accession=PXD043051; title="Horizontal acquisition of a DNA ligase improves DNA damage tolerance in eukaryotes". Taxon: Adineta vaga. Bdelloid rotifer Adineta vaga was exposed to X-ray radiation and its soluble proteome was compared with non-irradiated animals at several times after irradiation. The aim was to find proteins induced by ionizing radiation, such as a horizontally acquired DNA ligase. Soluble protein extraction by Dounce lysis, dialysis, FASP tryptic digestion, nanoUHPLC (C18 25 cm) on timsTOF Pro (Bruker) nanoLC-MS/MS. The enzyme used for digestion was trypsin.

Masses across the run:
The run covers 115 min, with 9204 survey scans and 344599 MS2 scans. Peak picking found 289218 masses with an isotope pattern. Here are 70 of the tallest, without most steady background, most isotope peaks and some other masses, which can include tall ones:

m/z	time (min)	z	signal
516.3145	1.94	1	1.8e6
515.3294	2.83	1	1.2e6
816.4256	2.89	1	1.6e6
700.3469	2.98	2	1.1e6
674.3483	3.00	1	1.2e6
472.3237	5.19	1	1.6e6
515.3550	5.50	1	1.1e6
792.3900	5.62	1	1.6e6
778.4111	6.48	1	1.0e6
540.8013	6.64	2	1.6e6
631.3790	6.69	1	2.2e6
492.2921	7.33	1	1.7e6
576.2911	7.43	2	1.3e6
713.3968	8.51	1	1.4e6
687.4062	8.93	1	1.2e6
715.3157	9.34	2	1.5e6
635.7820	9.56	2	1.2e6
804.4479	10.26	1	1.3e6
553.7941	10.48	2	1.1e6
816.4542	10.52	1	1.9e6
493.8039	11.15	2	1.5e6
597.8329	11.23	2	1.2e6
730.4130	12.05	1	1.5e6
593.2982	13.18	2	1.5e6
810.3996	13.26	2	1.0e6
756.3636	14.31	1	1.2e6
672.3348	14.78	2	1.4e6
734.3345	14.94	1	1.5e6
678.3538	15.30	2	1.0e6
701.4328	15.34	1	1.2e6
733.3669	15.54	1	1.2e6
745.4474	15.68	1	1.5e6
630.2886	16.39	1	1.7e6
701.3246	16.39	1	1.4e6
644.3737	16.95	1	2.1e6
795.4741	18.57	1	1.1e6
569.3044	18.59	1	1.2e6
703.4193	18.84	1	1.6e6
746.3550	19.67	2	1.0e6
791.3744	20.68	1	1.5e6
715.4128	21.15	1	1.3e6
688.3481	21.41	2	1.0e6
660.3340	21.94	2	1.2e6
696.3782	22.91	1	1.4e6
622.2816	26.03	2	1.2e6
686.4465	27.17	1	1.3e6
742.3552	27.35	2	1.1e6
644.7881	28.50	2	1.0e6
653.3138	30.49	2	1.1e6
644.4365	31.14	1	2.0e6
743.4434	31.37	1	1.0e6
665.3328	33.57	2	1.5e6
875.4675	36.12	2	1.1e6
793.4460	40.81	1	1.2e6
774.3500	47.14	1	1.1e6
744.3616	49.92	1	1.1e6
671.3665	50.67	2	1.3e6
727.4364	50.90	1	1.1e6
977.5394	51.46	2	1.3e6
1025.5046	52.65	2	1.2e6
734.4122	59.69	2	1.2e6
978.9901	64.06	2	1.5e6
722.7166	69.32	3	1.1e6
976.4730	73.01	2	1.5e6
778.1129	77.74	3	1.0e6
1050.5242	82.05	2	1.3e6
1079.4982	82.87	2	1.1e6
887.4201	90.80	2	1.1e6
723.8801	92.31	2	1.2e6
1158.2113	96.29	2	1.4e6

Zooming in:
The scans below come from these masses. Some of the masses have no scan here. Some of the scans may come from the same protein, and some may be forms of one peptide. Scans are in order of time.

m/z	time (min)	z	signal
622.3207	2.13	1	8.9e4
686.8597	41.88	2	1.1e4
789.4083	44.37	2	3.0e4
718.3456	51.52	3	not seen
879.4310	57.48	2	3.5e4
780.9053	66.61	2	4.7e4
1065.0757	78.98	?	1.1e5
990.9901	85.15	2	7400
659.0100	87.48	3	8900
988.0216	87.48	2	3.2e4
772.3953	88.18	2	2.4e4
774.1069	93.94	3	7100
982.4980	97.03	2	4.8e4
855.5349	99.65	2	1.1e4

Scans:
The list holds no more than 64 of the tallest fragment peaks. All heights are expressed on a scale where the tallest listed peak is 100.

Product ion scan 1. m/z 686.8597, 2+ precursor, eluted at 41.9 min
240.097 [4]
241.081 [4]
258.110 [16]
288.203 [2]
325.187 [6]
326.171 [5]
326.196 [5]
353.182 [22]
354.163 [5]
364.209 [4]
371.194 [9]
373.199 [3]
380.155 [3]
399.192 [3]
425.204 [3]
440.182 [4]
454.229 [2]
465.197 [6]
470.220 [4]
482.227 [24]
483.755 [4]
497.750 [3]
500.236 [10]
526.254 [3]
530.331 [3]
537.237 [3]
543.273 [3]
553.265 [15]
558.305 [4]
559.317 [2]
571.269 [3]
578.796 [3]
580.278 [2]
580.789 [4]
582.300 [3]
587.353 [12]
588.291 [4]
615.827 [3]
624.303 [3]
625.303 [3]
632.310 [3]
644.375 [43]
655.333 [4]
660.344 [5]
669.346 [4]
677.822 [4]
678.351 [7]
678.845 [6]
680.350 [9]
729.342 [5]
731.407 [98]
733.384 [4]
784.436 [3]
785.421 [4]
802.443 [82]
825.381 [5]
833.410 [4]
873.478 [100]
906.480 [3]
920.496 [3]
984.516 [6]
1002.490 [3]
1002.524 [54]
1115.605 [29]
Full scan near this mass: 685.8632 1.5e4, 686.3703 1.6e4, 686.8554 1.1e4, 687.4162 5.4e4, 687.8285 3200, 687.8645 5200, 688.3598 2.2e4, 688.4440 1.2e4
Assignment: EQLEAASGGELLR
Estimated confidence: near certain, 99%
From: THO complex subunit 2 (OXD698_LOCUS4285, A0A818KNZ3, Adineta steineri)
Peaks accounted for:
* 240.097 = b2-H2O
* 241.081 = b2-NH3
* 258.110 = b2
* 288.203 = y2
* 353.182 = b3-H2O
* 354.163 = b3-NH3
* 371.194 = b3
* 482.227 = b4-H2O
* 500.236 = b4
* 530.331 = y4
* 553.265 = b5-H2O
* 558.305 = y11++
* 571.269 = b5
* 587.353 = y5
* 624.303 = b6-H2O
* 644.375 = y6
* 678.351 = prec-NH3++
* 729.342 = b7
* 731.407 = y7
* 784.436 = y8-H2O
* 785.421 = y8-NH3
* 802.443 = y8
* 825.381 = b9-H2O
* 873.478 = y9
* 984.516 = y10-H2O
* 1002.524 = y10
* 1115.605 = y11

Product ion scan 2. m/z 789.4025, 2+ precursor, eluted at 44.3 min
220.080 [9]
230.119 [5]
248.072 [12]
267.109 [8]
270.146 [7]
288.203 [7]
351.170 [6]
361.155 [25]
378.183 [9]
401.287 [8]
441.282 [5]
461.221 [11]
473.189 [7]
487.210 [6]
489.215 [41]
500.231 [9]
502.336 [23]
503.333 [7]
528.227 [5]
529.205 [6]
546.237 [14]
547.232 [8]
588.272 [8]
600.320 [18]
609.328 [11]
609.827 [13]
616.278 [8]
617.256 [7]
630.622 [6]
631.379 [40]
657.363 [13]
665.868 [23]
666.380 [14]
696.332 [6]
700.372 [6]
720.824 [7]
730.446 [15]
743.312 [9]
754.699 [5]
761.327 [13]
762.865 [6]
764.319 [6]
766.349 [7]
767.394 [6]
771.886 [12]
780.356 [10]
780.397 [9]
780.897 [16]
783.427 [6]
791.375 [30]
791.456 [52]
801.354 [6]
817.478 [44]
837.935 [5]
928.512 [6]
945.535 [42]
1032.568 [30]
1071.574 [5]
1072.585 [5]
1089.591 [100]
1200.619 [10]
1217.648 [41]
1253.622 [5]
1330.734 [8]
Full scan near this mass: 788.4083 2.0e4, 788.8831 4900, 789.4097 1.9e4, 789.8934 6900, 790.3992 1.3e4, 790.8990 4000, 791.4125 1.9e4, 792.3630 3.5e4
Assignment: SC[+57.0215]LQGSQSVETIIR
Estimated confidence: near certain, 99%
From: a variant or close relative of THO complex subunit 2 (OXD698_LOCUS4285, A0A818KNZ3, Adineta steineri)
Peaks accounted for:
* 248.072 = b2
* 288.203 = y2
* 361.155 = b3
* 401.287 = y3
* 461.221 = a4
* 489.215 = b4
* 502.336 = y4
* 528.227 = b5-H2O
* 529.205 = b5-NH3
* 546.237 = b5
* 600.320 = y11-H2O++
* 609.328 = y11++
* 609.827 = y11++ isotope
* 631.379 = y5
* 657.363 = y12-NH3++
* 665.868 = y12++
* 730.446 = y6
* 743.312 = b7-H2O
* 761.327 = b7
* 780.397 = prec-H2O++
* 780.897 = prec-NH3++
* 817.478 = y7
* 928.512 = y8-NH3
* 945.535 = y8
* 1032.568 = y9
* 1071.574 = y10-H2O
* 1072.585 = y10-H2O isotope
* 1089.591 = y10
* 1200.619 = y11-NH3
* 1217.648 = y11
* 1330.734 = y12

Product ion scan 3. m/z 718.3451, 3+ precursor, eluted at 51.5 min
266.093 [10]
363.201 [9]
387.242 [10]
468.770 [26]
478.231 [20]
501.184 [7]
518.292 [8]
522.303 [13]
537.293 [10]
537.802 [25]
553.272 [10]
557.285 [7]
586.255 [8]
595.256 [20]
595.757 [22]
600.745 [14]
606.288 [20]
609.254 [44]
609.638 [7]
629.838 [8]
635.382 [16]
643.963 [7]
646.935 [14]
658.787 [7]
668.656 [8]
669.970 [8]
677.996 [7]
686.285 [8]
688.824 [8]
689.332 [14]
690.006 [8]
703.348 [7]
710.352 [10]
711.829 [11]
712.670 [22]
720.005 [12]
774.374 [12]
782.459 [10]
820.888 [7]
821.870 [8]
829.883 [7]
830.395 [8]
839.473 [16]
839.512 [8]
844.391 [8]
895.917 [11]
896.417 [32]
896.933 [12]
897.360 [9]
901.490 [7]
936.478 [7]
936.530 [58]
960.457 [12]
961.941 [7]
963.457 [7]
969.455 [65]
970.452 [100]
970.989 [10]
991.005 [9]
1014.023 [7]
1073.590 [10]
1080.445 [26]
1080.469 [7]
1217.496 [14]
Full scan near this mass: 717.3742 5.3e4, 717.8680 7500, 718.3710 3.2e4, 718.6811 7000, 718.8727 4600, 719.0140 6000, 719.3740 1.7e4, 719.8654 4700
Assignment: NKFDQEC[+57.0215]ASHPGFLTVFR
Estimated confidence: very likely, 90%
From: THO complex subunit 2 (OXD698_LOCUS4285, A0A818KNZ3, Adineta steineri)
Peaks accounted for:
* 468.770 = y8++
* 522.303 = y4
* 537.293 = y9++
* 600.745 = b10-NH3++
* 609.254 = b10++
* 635.382 = y5
* 686.285 = b12++
* 712.670 = prec-NH3+++
* 782.459 = y6
* 839.473 = y7
* 936.530 = y8
* 1073.590 = y9
* 1080.445 = b9
* 1217.496 = b10

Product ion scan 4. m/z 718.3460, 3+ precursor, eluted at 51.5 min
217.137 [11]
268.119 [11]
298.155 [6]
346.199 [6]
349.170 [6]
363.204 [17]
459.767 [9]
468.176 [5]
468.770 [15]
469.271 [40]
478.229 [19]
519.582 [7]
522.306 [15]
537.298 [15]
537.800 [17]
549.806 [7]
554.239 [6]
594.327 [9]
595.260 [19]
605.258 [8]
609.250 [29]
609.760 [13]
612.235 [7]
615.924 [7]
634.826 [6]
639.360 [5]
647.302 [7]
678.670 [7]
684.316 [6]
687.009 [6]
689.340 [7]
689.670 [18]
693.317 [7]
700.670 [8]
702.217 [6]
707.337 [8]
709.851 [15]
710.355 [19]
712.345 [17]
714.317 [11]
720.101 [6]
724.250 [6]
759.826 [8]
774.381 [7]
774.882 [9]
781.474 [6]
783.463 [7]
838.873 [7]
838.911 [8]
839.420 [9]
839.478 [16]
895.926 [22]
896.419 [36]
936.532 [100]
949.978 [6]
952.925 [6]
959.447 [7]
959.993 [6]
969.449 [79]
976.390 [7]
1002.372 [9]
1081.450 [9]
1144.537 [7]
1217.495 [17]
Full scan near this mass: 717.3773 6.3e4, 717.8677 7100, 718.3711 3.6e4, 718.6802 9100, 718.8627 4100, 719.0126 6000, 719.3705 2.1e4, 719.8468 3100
Same precursor as scan 3 and at about the same time. Shared peaks include scan 3's b10, b10++, y4, y7, y8, y8++ and y9++.
Assignment: NKFDQEC[+57.0215]ASHPGFLTVFR
Estimated confidence: very likely, 90%
From: THO complex subunit 2 (OXD698_LOCUS4285, A0A818KNZ3, Adineta steineri)
Peaks accounted for:
* 459.767 = y8-H2O++
* 468.770 = y8++
* 522.306 = y4
* 537.298 = y9++
* 537.800 = y9++ isotope
* 609.250 = b10++
* 712.345 = prec-H2O+++
* 759.826 = b13++
* 839.478 = y7
* 936.532 = y8
* 976.390 = b8-NH3
* 1217.495 = b10

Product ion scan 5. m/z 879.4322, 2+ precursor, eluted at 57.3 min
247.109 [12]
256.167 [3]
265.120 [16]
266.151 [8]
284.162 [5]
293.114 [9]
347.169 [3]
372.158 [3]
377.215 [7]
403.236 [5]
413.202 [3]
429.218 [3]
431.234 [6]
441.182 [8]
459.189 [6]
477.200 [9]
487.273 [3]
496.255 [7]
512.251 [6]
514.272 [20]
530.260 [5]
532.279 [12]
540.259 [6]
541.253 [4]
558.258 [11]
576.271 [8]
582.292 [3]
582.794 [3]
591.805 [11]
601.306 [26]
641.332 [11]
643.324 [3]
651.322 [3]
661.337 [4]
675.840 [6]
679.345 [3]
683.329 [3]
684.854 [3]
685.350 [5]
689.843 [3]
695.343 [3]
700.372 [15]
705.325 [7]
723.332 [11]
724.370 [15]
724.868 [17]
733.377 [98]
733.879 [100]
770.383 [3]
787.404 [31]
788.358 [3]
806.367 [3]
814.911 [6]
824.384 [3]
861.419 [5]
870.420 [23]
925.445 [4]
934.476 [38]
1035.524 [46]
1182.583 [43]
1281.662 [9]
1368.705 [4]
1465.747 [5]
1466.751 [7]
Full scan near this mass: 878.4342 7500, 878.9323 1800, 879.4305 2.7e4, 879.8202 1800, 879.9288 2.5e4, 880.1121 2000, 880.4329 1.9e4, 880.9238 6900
Assignment: no confident match

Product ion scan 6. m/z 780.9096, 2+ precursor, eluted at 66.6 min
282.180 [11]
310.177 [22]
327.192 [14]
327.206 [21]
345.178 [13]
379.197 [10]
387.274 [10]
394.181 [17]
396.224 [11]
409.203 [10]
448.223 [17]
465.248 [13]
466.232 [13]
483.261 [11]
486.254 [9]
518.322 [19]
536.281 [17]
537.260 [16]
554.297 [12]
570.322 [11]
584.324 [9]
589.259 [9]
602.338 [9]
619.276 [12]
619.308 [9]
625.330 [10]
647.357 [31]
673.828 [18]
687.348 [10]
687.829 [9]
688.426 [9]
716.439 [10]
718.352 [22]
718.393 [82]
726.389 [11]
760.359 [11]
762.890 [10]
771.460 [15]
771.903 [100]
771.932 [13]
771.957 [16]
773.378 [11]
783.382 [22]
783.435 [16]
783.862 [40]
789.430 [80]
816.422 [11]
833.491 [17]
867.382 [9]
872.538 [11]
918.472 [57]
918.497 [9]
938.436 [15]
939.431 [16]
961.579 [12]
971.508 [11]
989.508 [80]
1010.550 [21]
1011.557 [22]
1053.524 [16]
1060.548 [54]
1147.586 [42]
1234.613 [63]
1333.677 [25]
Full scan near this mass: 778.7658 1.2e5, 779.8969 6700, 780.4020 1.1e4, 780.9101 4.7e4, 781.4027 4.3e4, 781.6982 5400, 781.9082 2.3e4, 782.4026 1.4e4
Assignment: QVVSSAAEAAEMVLR
Estimated confidence: near certain, 99%
From: T-complex protein 1 subunit beta (EDS130_LOCUS4238, A0A814DIE8, Adineta ricciae)
Peaks accounted for:
* 310.177 = b3-NH3
* 327.206 = b3
* 345.178 = VSSA internal
* 387.274 = y3
* 396.224 = b4-H2O
* 483.261 = b5-H2O
* 486.254 = y9-H2O++
* 518.322 = y4
* 554.297 = b6-H2O
* 625.330 = b7-H2O
* 647.357 = y5
* 718.393 = y6
* 771.903 = prec-H2O++
* 789.430 = y7
* 918.472 = y8
* 971.508 = y9-H2O
* 989.508 = y9
* 1060.548 = y10
* 1147.586 = y11
* 1234.613 = y12
* 1333.677 = y13

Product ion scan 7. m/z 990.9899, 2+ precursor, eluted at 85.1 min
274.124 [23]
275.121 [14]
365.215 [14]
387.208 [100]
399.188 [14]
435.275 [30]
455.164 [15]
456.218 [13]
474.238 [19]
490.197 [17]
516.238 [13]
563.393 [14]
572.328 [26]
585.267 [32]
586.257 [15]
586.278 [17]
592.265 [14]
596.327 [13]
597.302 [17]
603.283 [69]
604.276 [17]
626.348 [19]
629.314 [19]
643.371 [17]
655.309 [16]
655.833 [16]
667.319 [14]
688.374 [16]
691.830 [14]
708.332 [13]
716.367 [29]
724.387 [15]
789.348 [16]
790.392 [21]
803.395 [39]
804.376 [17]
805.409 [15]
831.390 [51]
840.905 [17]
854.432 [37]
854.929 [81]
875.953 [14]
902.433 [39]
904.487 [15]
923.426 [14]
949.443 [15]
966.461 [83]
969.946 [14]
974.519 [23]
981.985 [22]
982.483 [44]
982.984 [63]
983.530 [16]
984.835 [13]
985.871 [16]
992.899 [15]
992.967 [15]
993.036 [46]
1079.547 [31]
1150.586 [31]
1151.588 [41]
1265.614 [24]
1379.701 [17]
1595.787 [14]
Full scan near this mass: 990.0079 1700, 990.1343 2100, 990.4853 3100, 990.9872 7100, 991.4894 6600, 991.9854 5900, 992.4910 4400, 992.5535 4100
Assignment: C[+57.0215]LLSEIDALYC[+57.0215]AHFIR
Estimated confidence: near certain, 99%
From: THO complex subunit 2 (OXD698_LOCUS4285, A0A818KNZ3, Adineta steineri)
Peaks accounted for:
* 274.124 = b2
* 387.208 = b3
* 435.275 = y3
* 474.238 = b4
* 572.328 = y4
* 585.267 = b5-H2O
* 603.283 = b5
* 626.348 = y5-NH3
* 643.371 = y5
* 688.374 = a6
* 716.367 = b6
* 803.395 = y6
* 831.390 = b7
* 854.432 = y14++
* 902.433 = b8
* 949.443 = y7-NH3
* 966.461 = y7
* 981.985 = prec-H2O++
* 982.483 = prec-NH3++
* 982.984 = prec-NH3++ isotope
* 1079.547 = y8
* 1150.586 = y9
* 1151.588 = y9 isotope
* 1265.614 = y10

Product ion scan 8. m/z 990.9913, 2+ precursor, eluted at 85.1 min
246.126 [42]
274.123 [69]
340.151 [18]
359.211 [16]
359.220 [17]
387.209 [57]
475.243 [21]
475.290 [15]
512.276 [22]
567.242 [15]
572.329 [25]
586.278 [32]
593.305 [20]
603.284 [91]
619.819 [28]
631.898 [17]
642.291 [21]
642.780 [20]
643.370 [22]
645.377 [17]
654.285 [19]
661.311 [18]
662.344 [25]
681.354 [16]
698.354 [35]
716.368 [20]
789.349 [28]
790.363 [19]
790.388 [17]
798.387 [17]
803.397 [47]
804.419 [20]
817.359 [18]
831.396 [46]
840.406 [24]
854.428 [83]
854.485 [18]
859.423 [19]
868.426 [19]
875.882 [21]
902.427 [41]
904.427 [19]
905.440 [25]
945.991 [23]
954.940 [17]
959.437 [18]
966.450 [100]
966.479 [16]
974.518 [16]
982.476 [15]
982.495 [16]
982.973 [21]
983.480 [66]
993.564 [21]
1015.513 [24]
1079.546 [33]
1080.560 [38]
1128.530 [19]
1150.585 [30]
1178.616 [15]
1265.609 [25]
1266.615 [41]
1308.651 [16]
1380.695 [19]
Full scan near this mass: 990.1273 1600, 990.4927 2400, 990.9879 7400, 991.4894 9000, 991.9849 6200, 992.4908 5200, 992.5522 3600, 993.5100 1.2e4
The same precursor as scan 7 and at about the same time. The peaks in common include that scan's y4, y5, y6, y7, y8, y9, y10 and y14++.
Assignment: C[+57.0215]LLSEIDALYC[+57.0215]AHFIR
Estimated confidence: near certain, 99%
From: THO complex subunit 2 (OXD698_LOCUS4285, A0A818KNZ3, Adineta steineri)
Peaks accounted for:
* 246.126 = a2
* 274.123 = b2
* 359.211 = a3
* 387.209 = b3
* 572.329 = y4
* 603.284 = b5
* 643.370 = y5
* 698.354 = b6-H2O
* 716.368 = b6
* 803.397 = y6
* 831.396 = b7
* 854.428 = y14++
* 902.427 = b8
* 966.450 = y7
* 982.476 = prec-NH3++
* 982.973 = prec-NH3++ isotope
* 1015.513 = b9
* 1079.546 = y8
* 1150.585 = y9
* 1265.609 = y10

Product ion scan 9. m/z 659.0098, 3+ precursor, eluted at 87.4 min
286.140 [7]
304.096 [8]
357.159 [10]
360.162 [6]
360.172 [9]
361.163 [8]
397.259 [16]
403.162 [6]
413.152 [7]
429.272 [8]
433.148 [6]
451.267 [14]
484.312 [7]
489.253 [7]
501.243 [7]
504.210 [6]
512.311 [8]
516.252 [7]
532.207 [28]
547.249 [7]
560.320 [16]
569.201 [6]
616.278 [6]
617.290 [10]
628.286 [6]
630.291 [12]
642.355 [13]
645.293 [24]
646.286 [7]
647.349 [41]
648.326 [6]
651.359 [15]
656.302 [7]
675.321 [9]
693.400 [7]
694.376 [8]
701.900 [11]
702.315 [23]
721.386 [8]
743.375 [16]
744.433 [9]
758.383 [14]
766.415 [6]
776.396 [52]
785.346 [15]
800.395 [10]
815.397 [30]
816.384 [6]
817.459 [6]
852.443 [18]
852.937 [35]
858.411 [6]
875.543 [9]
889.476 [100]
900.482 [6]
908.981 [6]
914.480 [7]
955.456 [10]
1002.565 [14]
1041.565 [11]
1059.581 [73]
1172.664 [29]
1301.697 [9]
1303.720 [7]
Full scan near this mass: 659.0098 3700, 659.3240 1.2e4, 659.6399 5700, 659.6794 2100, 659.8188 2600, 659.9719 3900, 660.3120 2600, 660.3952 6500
Assignment: unknown

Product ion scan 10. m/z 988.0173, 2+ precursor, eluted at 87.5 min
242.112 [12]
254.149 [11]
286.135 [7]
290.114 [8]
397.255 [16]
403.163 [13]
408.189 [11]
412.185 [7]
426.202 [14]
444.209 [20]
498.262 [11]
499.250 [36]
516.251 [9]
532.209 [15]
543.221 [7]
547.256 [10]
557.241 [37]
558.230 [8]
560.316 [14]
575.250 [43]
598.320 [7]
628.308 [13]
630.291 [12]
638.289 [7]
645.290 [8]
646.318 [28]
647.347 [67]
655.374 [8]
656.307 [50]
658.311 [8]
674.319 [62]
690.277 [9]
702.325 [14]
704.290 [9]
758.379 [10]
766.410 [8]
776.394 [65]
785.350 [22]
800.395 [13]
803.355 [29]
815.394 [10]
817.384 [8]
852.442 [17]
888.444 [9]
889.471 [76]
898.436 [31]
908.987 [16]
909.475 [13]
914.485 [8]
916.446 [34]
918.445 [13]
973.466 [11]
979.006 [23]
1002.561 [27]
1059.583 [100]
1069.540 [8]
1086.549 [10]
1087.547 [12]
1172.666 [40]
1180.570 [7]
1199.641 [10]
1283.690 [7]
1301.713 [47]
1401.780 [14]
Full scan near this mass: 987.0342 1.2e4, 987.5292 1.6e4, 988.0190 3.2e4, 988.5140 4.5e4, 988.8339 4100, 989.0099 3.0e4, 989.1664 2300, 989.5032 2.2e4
Assignment: unassigned

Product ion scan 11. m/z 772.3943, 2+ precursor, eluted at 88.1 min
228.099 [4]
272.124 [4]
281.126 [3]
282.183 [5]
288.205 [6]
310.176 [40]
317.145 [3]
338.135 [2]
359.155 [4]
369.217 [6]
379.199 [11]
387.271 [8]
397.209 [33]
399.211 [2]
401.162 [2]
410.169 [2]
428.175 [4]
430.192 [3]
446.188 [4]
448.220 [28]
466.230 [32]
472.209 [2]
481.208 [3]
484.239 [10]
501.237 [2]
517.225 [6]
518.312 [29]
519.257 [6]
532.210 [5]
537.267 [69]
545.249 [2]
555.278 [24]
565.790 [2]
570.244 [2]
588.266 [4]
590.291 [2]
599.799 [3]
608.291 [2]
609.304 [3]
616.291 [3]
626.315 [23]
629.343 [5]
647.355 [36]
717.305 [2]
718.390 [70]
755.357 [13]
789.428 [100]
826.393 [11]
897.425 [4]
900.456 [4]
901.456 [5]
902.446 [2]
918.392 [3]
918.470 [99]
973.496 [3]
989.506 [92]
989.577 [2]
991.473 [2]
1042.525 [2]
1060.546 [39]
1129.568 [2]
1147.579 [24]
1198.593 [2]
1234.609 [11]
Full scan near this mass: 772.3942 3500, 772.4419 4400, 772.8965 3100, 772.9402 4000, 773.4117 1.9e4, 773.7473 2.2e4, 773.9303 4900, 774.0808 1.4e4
Compared with scan 6, the neutral mass is about 17.03 Da lighter. Shared peaks include scan 6's y5, y6, y7, y8, y9, y10, y11 and y12. Shifted by that mass: scan 6's b3 to 310.176.
Assignment: [-17.0265]-QVVSSAAEAAEMVLR
Estimated confidence: near certain, 99%
From: T-complex protein 1 subunit beta (EDS130_LOCUS4238, A0A814DIE8, Adineta ricciae)
Peaks accounted for:
* 272.124 = AAE internal
* 282.183 = a3
* 288.205 = y2
* 310.176 = b3
* 317.145 = SSAA internal
* 359.155 = SAAE internal
* 379.199 = b4-H2O
* 387.271 = y3
* 397.209 = b4
* 466.230 = b5-H2O
* 484.239 = b5
* 518.312 = y4
* 537.267 = b6-H2O
* 555.278 = b6
* 626.315 = b7
* 629.343 = y5-H2O
* 647.355 = y5
* 718.390 = y6
* 755.357 = b8
* 789.428 = y7
* 826.393 = b9
* 897.425 = b10
* 900.456 = y8-H2O
* 901.456 = y8-H2O isotope
* 918.470 = y8
* 989.506 = y9
* 1042.525 = y10-H2O
* 1060.546 = y10
* 1129.568 = y11-H2O
* 1147.579 = y11
* 1234.609 = y12

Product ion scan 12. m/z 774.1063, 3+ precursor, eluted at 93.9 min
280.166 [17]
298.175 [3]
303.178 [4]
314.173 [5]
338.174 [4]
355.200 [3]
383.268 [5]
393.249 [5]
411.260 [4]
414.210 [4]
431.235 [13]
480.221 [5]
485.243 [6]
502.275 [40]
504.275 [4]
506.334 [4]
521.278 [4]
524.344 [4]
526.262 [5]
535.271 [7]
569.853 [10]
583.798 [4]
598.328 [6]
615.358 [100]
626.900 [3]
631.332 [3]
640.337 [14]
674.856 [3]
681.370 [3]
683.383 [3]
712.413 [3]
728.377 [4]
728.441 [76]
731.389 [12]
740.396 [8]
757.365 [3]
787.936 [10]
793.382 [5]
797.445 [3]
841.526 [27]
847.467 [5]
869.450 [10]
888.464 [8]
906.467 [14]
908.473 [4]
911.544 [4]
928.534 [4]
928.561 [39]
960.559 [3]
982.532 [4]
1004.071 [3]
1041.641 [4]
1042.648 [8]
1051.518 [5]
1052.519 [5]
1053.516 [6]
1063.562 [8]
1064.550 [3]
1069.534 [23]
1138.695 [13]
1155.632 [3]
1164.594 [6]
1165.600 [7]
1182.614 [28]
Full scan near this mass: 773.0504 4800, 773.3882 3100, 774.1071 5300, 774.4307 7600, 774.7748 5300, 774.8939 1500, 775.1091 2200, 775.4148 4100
Assignment: EALLDNHLYLPLSIIIAQQR
Estimated confidence: near certain, 99%
From: THO complex subunit 2 (OXD698_LOCUS4285, A0A818KNZ3, Adineta steineri)
Peaks accounted for:
* 280.166 = PLS-H2O internal
* 298.175 = PLS internal
* 303.178 = y2
* 314.173 = b3
* 411.260 = LPLS internal
* 414.210 = y3-NH3
* 431.235 = y3
* 480.221 = LDNH internal
* 485.243 = y4-NH3
* 502.275 = y4
* 524.344 = PLSII internal
* 526.262 = b9-H2O++
* 535.271 = b9++
* 569.853 = y10++
* 598.328 = y5-NH3
* 615.358 = y5
* 631.332 = b11-H2O++
* 640.337 = b11++
* 728.441 = y6
* 731.389 = b13-H2O++
* 740.396 = b13++
* 787.936 = b14-H2O++
* 793.382 = b7
* 841.526 = y7
* 888.464 = b8-H2O
* 906.467 = b8
* 911.544 = y8-NH3
* 928.561 = y8
* 1004.071 = y17++
* 1041.641 = y9
* 1051.518 = b9-H2O
* 1052.519 = b9-NH3
* 1053.516 = b9-NH3 isotope
* 1069.534 = b9
* 1138.695 = y10
* 1164.594 = b10-H2O
* 1165.600 = b10-NH3
* 1182.614 = b10

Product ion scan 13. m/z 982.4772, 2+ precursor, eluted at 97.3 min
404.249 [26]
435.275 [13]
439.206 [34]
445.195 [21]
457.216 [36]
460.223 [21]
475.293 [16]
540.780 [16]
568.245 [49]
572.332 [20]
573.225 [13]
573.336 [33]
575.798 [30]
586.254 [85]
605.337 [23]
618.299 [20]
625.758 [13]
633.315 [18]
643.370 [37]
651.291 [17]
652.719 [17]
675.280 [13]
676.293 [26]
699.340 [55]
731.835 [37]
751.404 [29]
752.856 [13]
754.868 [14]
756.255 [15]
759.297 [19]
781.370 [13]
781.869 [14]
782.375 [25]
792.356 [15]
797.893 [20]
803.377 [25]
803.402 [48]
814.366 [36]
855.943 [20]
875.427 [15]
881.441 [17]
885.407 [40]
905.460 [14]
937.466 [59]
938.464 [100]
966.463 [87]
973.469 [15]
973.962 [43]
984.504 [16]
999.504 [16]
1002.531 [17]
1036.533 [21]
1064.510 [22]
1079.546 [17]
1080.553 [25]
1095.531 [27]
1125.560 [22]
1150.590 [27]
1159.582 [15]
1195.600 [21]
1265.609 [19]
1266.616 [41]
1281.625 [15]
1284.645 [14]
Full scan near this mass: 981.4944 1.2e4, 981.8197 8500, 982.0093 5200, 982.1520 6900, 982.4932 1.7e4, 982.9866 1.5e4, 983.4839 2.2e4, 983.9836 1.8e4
Against scan 7, the neutral mass is about 17.03 Da lighter. The peaks in common include scan 7's y3, y4, y5, y6, y7, y8, y9 and y10. Shifted by that mass: that scan's b4 to 457.216, b5 to 586.254, b6 to 699.340, b7 to 814.366, b8 to 885.407.
Assignment: C[+39.9949]LLSEIDALYC[+57.0215]AHFIR
Estimated confidence: likely, 70%
From: THO complex subunit 2 (OXD698_LOCUS4285, A0A818KNZ3, Adineta steineri), if the peptide is right
Peaks accounted for:
* 435.275 = y3
* 439.206 = b4-H2O
* 445.195 = SEID internal
* 457.216 = b4
* 568.245 = b5-H2O
* 572.332 = y4
* 575.798 = y9++
* 586.254 = b5
* 633.315 = y10++
* 643.370 = y5
* 699.340 = b6
* 797.893 = y13++
* 803.402 = y6
* 814.366 = b7
* 885.407 = b8
* 966.463 = y7
* 973.469 = prec-H2O++
* 973.962 = prec-NH3++
* 1079.546 = y8
* 1150.590 = y9
* 1265.609 = y10

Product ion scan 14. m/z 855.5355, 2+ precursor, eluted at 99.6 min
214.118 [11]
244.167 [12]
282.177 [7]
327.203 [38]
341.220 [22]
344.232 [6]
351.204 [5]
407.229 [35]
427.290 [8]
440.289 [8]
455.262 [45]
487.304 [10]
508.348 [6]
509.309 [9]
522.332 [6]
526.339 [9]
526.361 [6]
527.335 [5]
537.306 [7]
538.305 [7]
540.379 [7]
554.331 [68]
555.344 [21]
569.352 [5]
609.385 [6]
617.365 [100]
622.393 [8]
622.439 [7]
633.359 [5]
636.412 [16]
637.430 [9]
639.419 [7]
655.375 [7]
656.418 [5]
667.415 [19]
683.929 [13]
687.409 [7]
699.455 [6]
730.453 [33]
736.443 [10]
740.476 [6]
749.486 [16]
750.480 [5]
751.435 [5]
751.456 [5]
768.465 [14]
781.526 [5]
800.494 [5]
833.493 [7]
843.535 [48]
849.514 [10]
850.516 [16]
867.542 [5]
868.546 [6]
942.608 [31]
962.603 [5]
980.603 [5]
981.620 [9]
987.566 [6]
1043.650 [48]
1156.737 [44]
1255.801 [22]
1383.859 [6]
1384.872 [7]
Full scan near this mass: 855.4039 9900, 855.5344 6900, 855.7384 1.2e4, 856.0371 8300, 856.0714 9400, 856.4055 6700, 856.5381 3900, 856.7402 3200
Assignment: NVLQVLTVLLPIYPK
Estimated confidence: near certain, 99%
From: THO complex subunit 2 (OXD698_LOCUS4285, A0A818KNZ3, Adineta steineri)
Peaks accounted for:
* 214.118 = b2
* 244.167 = y2
* 327.203 = b3
* 341.220 = VLQ internal
* 407.229 = y3
* 427.290 = LTVL internal
* 440.289 = VLQV internal
* 455.262 = b4
* 522.332 = y9++
* 526.339 = a5
* 537.306 = b5-NH3
* 554.331 = b5
* 617.365 = y5
* 639.419 = a6
* 667.415 = b6
* 683.929 = y12-NH3++
* 730.453 = y6
* 740.476 = y13-NH3++
* 751.435 = b7-NH3
* 768.465 = b7
* 843.535 = y7
* 849.514 = b8-H2O
* 850.516 = b8-NH3
* 867.542 = b8
* 942.608 = y8
* 962.603 = b9-H2O
* 980.603 = b9
* 1043.650 = y9
* 1156.737 = y10
* 1255.801 = y11
* 1383.859 = y12
* 1384.872 = y12 isotope

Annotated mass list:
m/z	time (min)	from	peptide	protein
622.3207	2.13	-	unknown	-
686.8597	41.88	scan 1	EQLEAASGGELLR	THO complex subunit 2 (A0A818KNZ3)
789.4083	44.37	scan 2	SC[+57.0215]LQGSQSVETIIR	a variant or close relative of THO complex subunit 2 (A0A818KNZ3)
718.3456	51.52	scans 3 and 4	NKFDQEC[+57.0215]ASHPGFLTVFR	THO complex subunit 2 (A0A818KNZ3)
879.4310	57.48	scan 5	unknown	-
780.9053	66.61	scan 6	QVVSSAAEAAEMVLR	T-complex protein 1 subunit beta (A0A814DIE8)
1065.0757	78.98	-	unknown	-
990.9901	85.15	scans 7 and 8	C[+57.0215]LLSEIDALYC[+57.0215]AHFIR	THO complex subunit 2 (A0A818KNZ3)
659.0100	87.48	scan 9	unknown	-
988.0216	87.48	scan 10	unknown	-
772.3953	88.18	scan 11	[-17.0265]-QVVSSAAEAAEMVLR	T-complex protein 1 subunit beta (A0A814DIE8)
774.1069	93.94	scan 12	EALLDNHLYLPLSIIIAQQR	THO complex subunit 2 (A0A818KNZ3)
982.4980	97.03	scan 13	C[+39.9949]LLSEIDALYC[+57.0215]AHFIR (uncertain)	THO complex subunit 2 (A0A818KNZ3), if the peptide is right
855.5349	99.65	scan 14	NVLQVLTVLLPIYPK	THO complex subunit 2 (A0A818KNZ3)

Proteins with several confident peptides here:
- Scans 1, 2, 3, 4, 7, 8, 12 and 14: 6 peptides of THO complex subunit 2 (OXD698_LOCUS4285, A0A818KNZ3, Adineta steineri) or of its close relatives. Scan 13 may belong here too.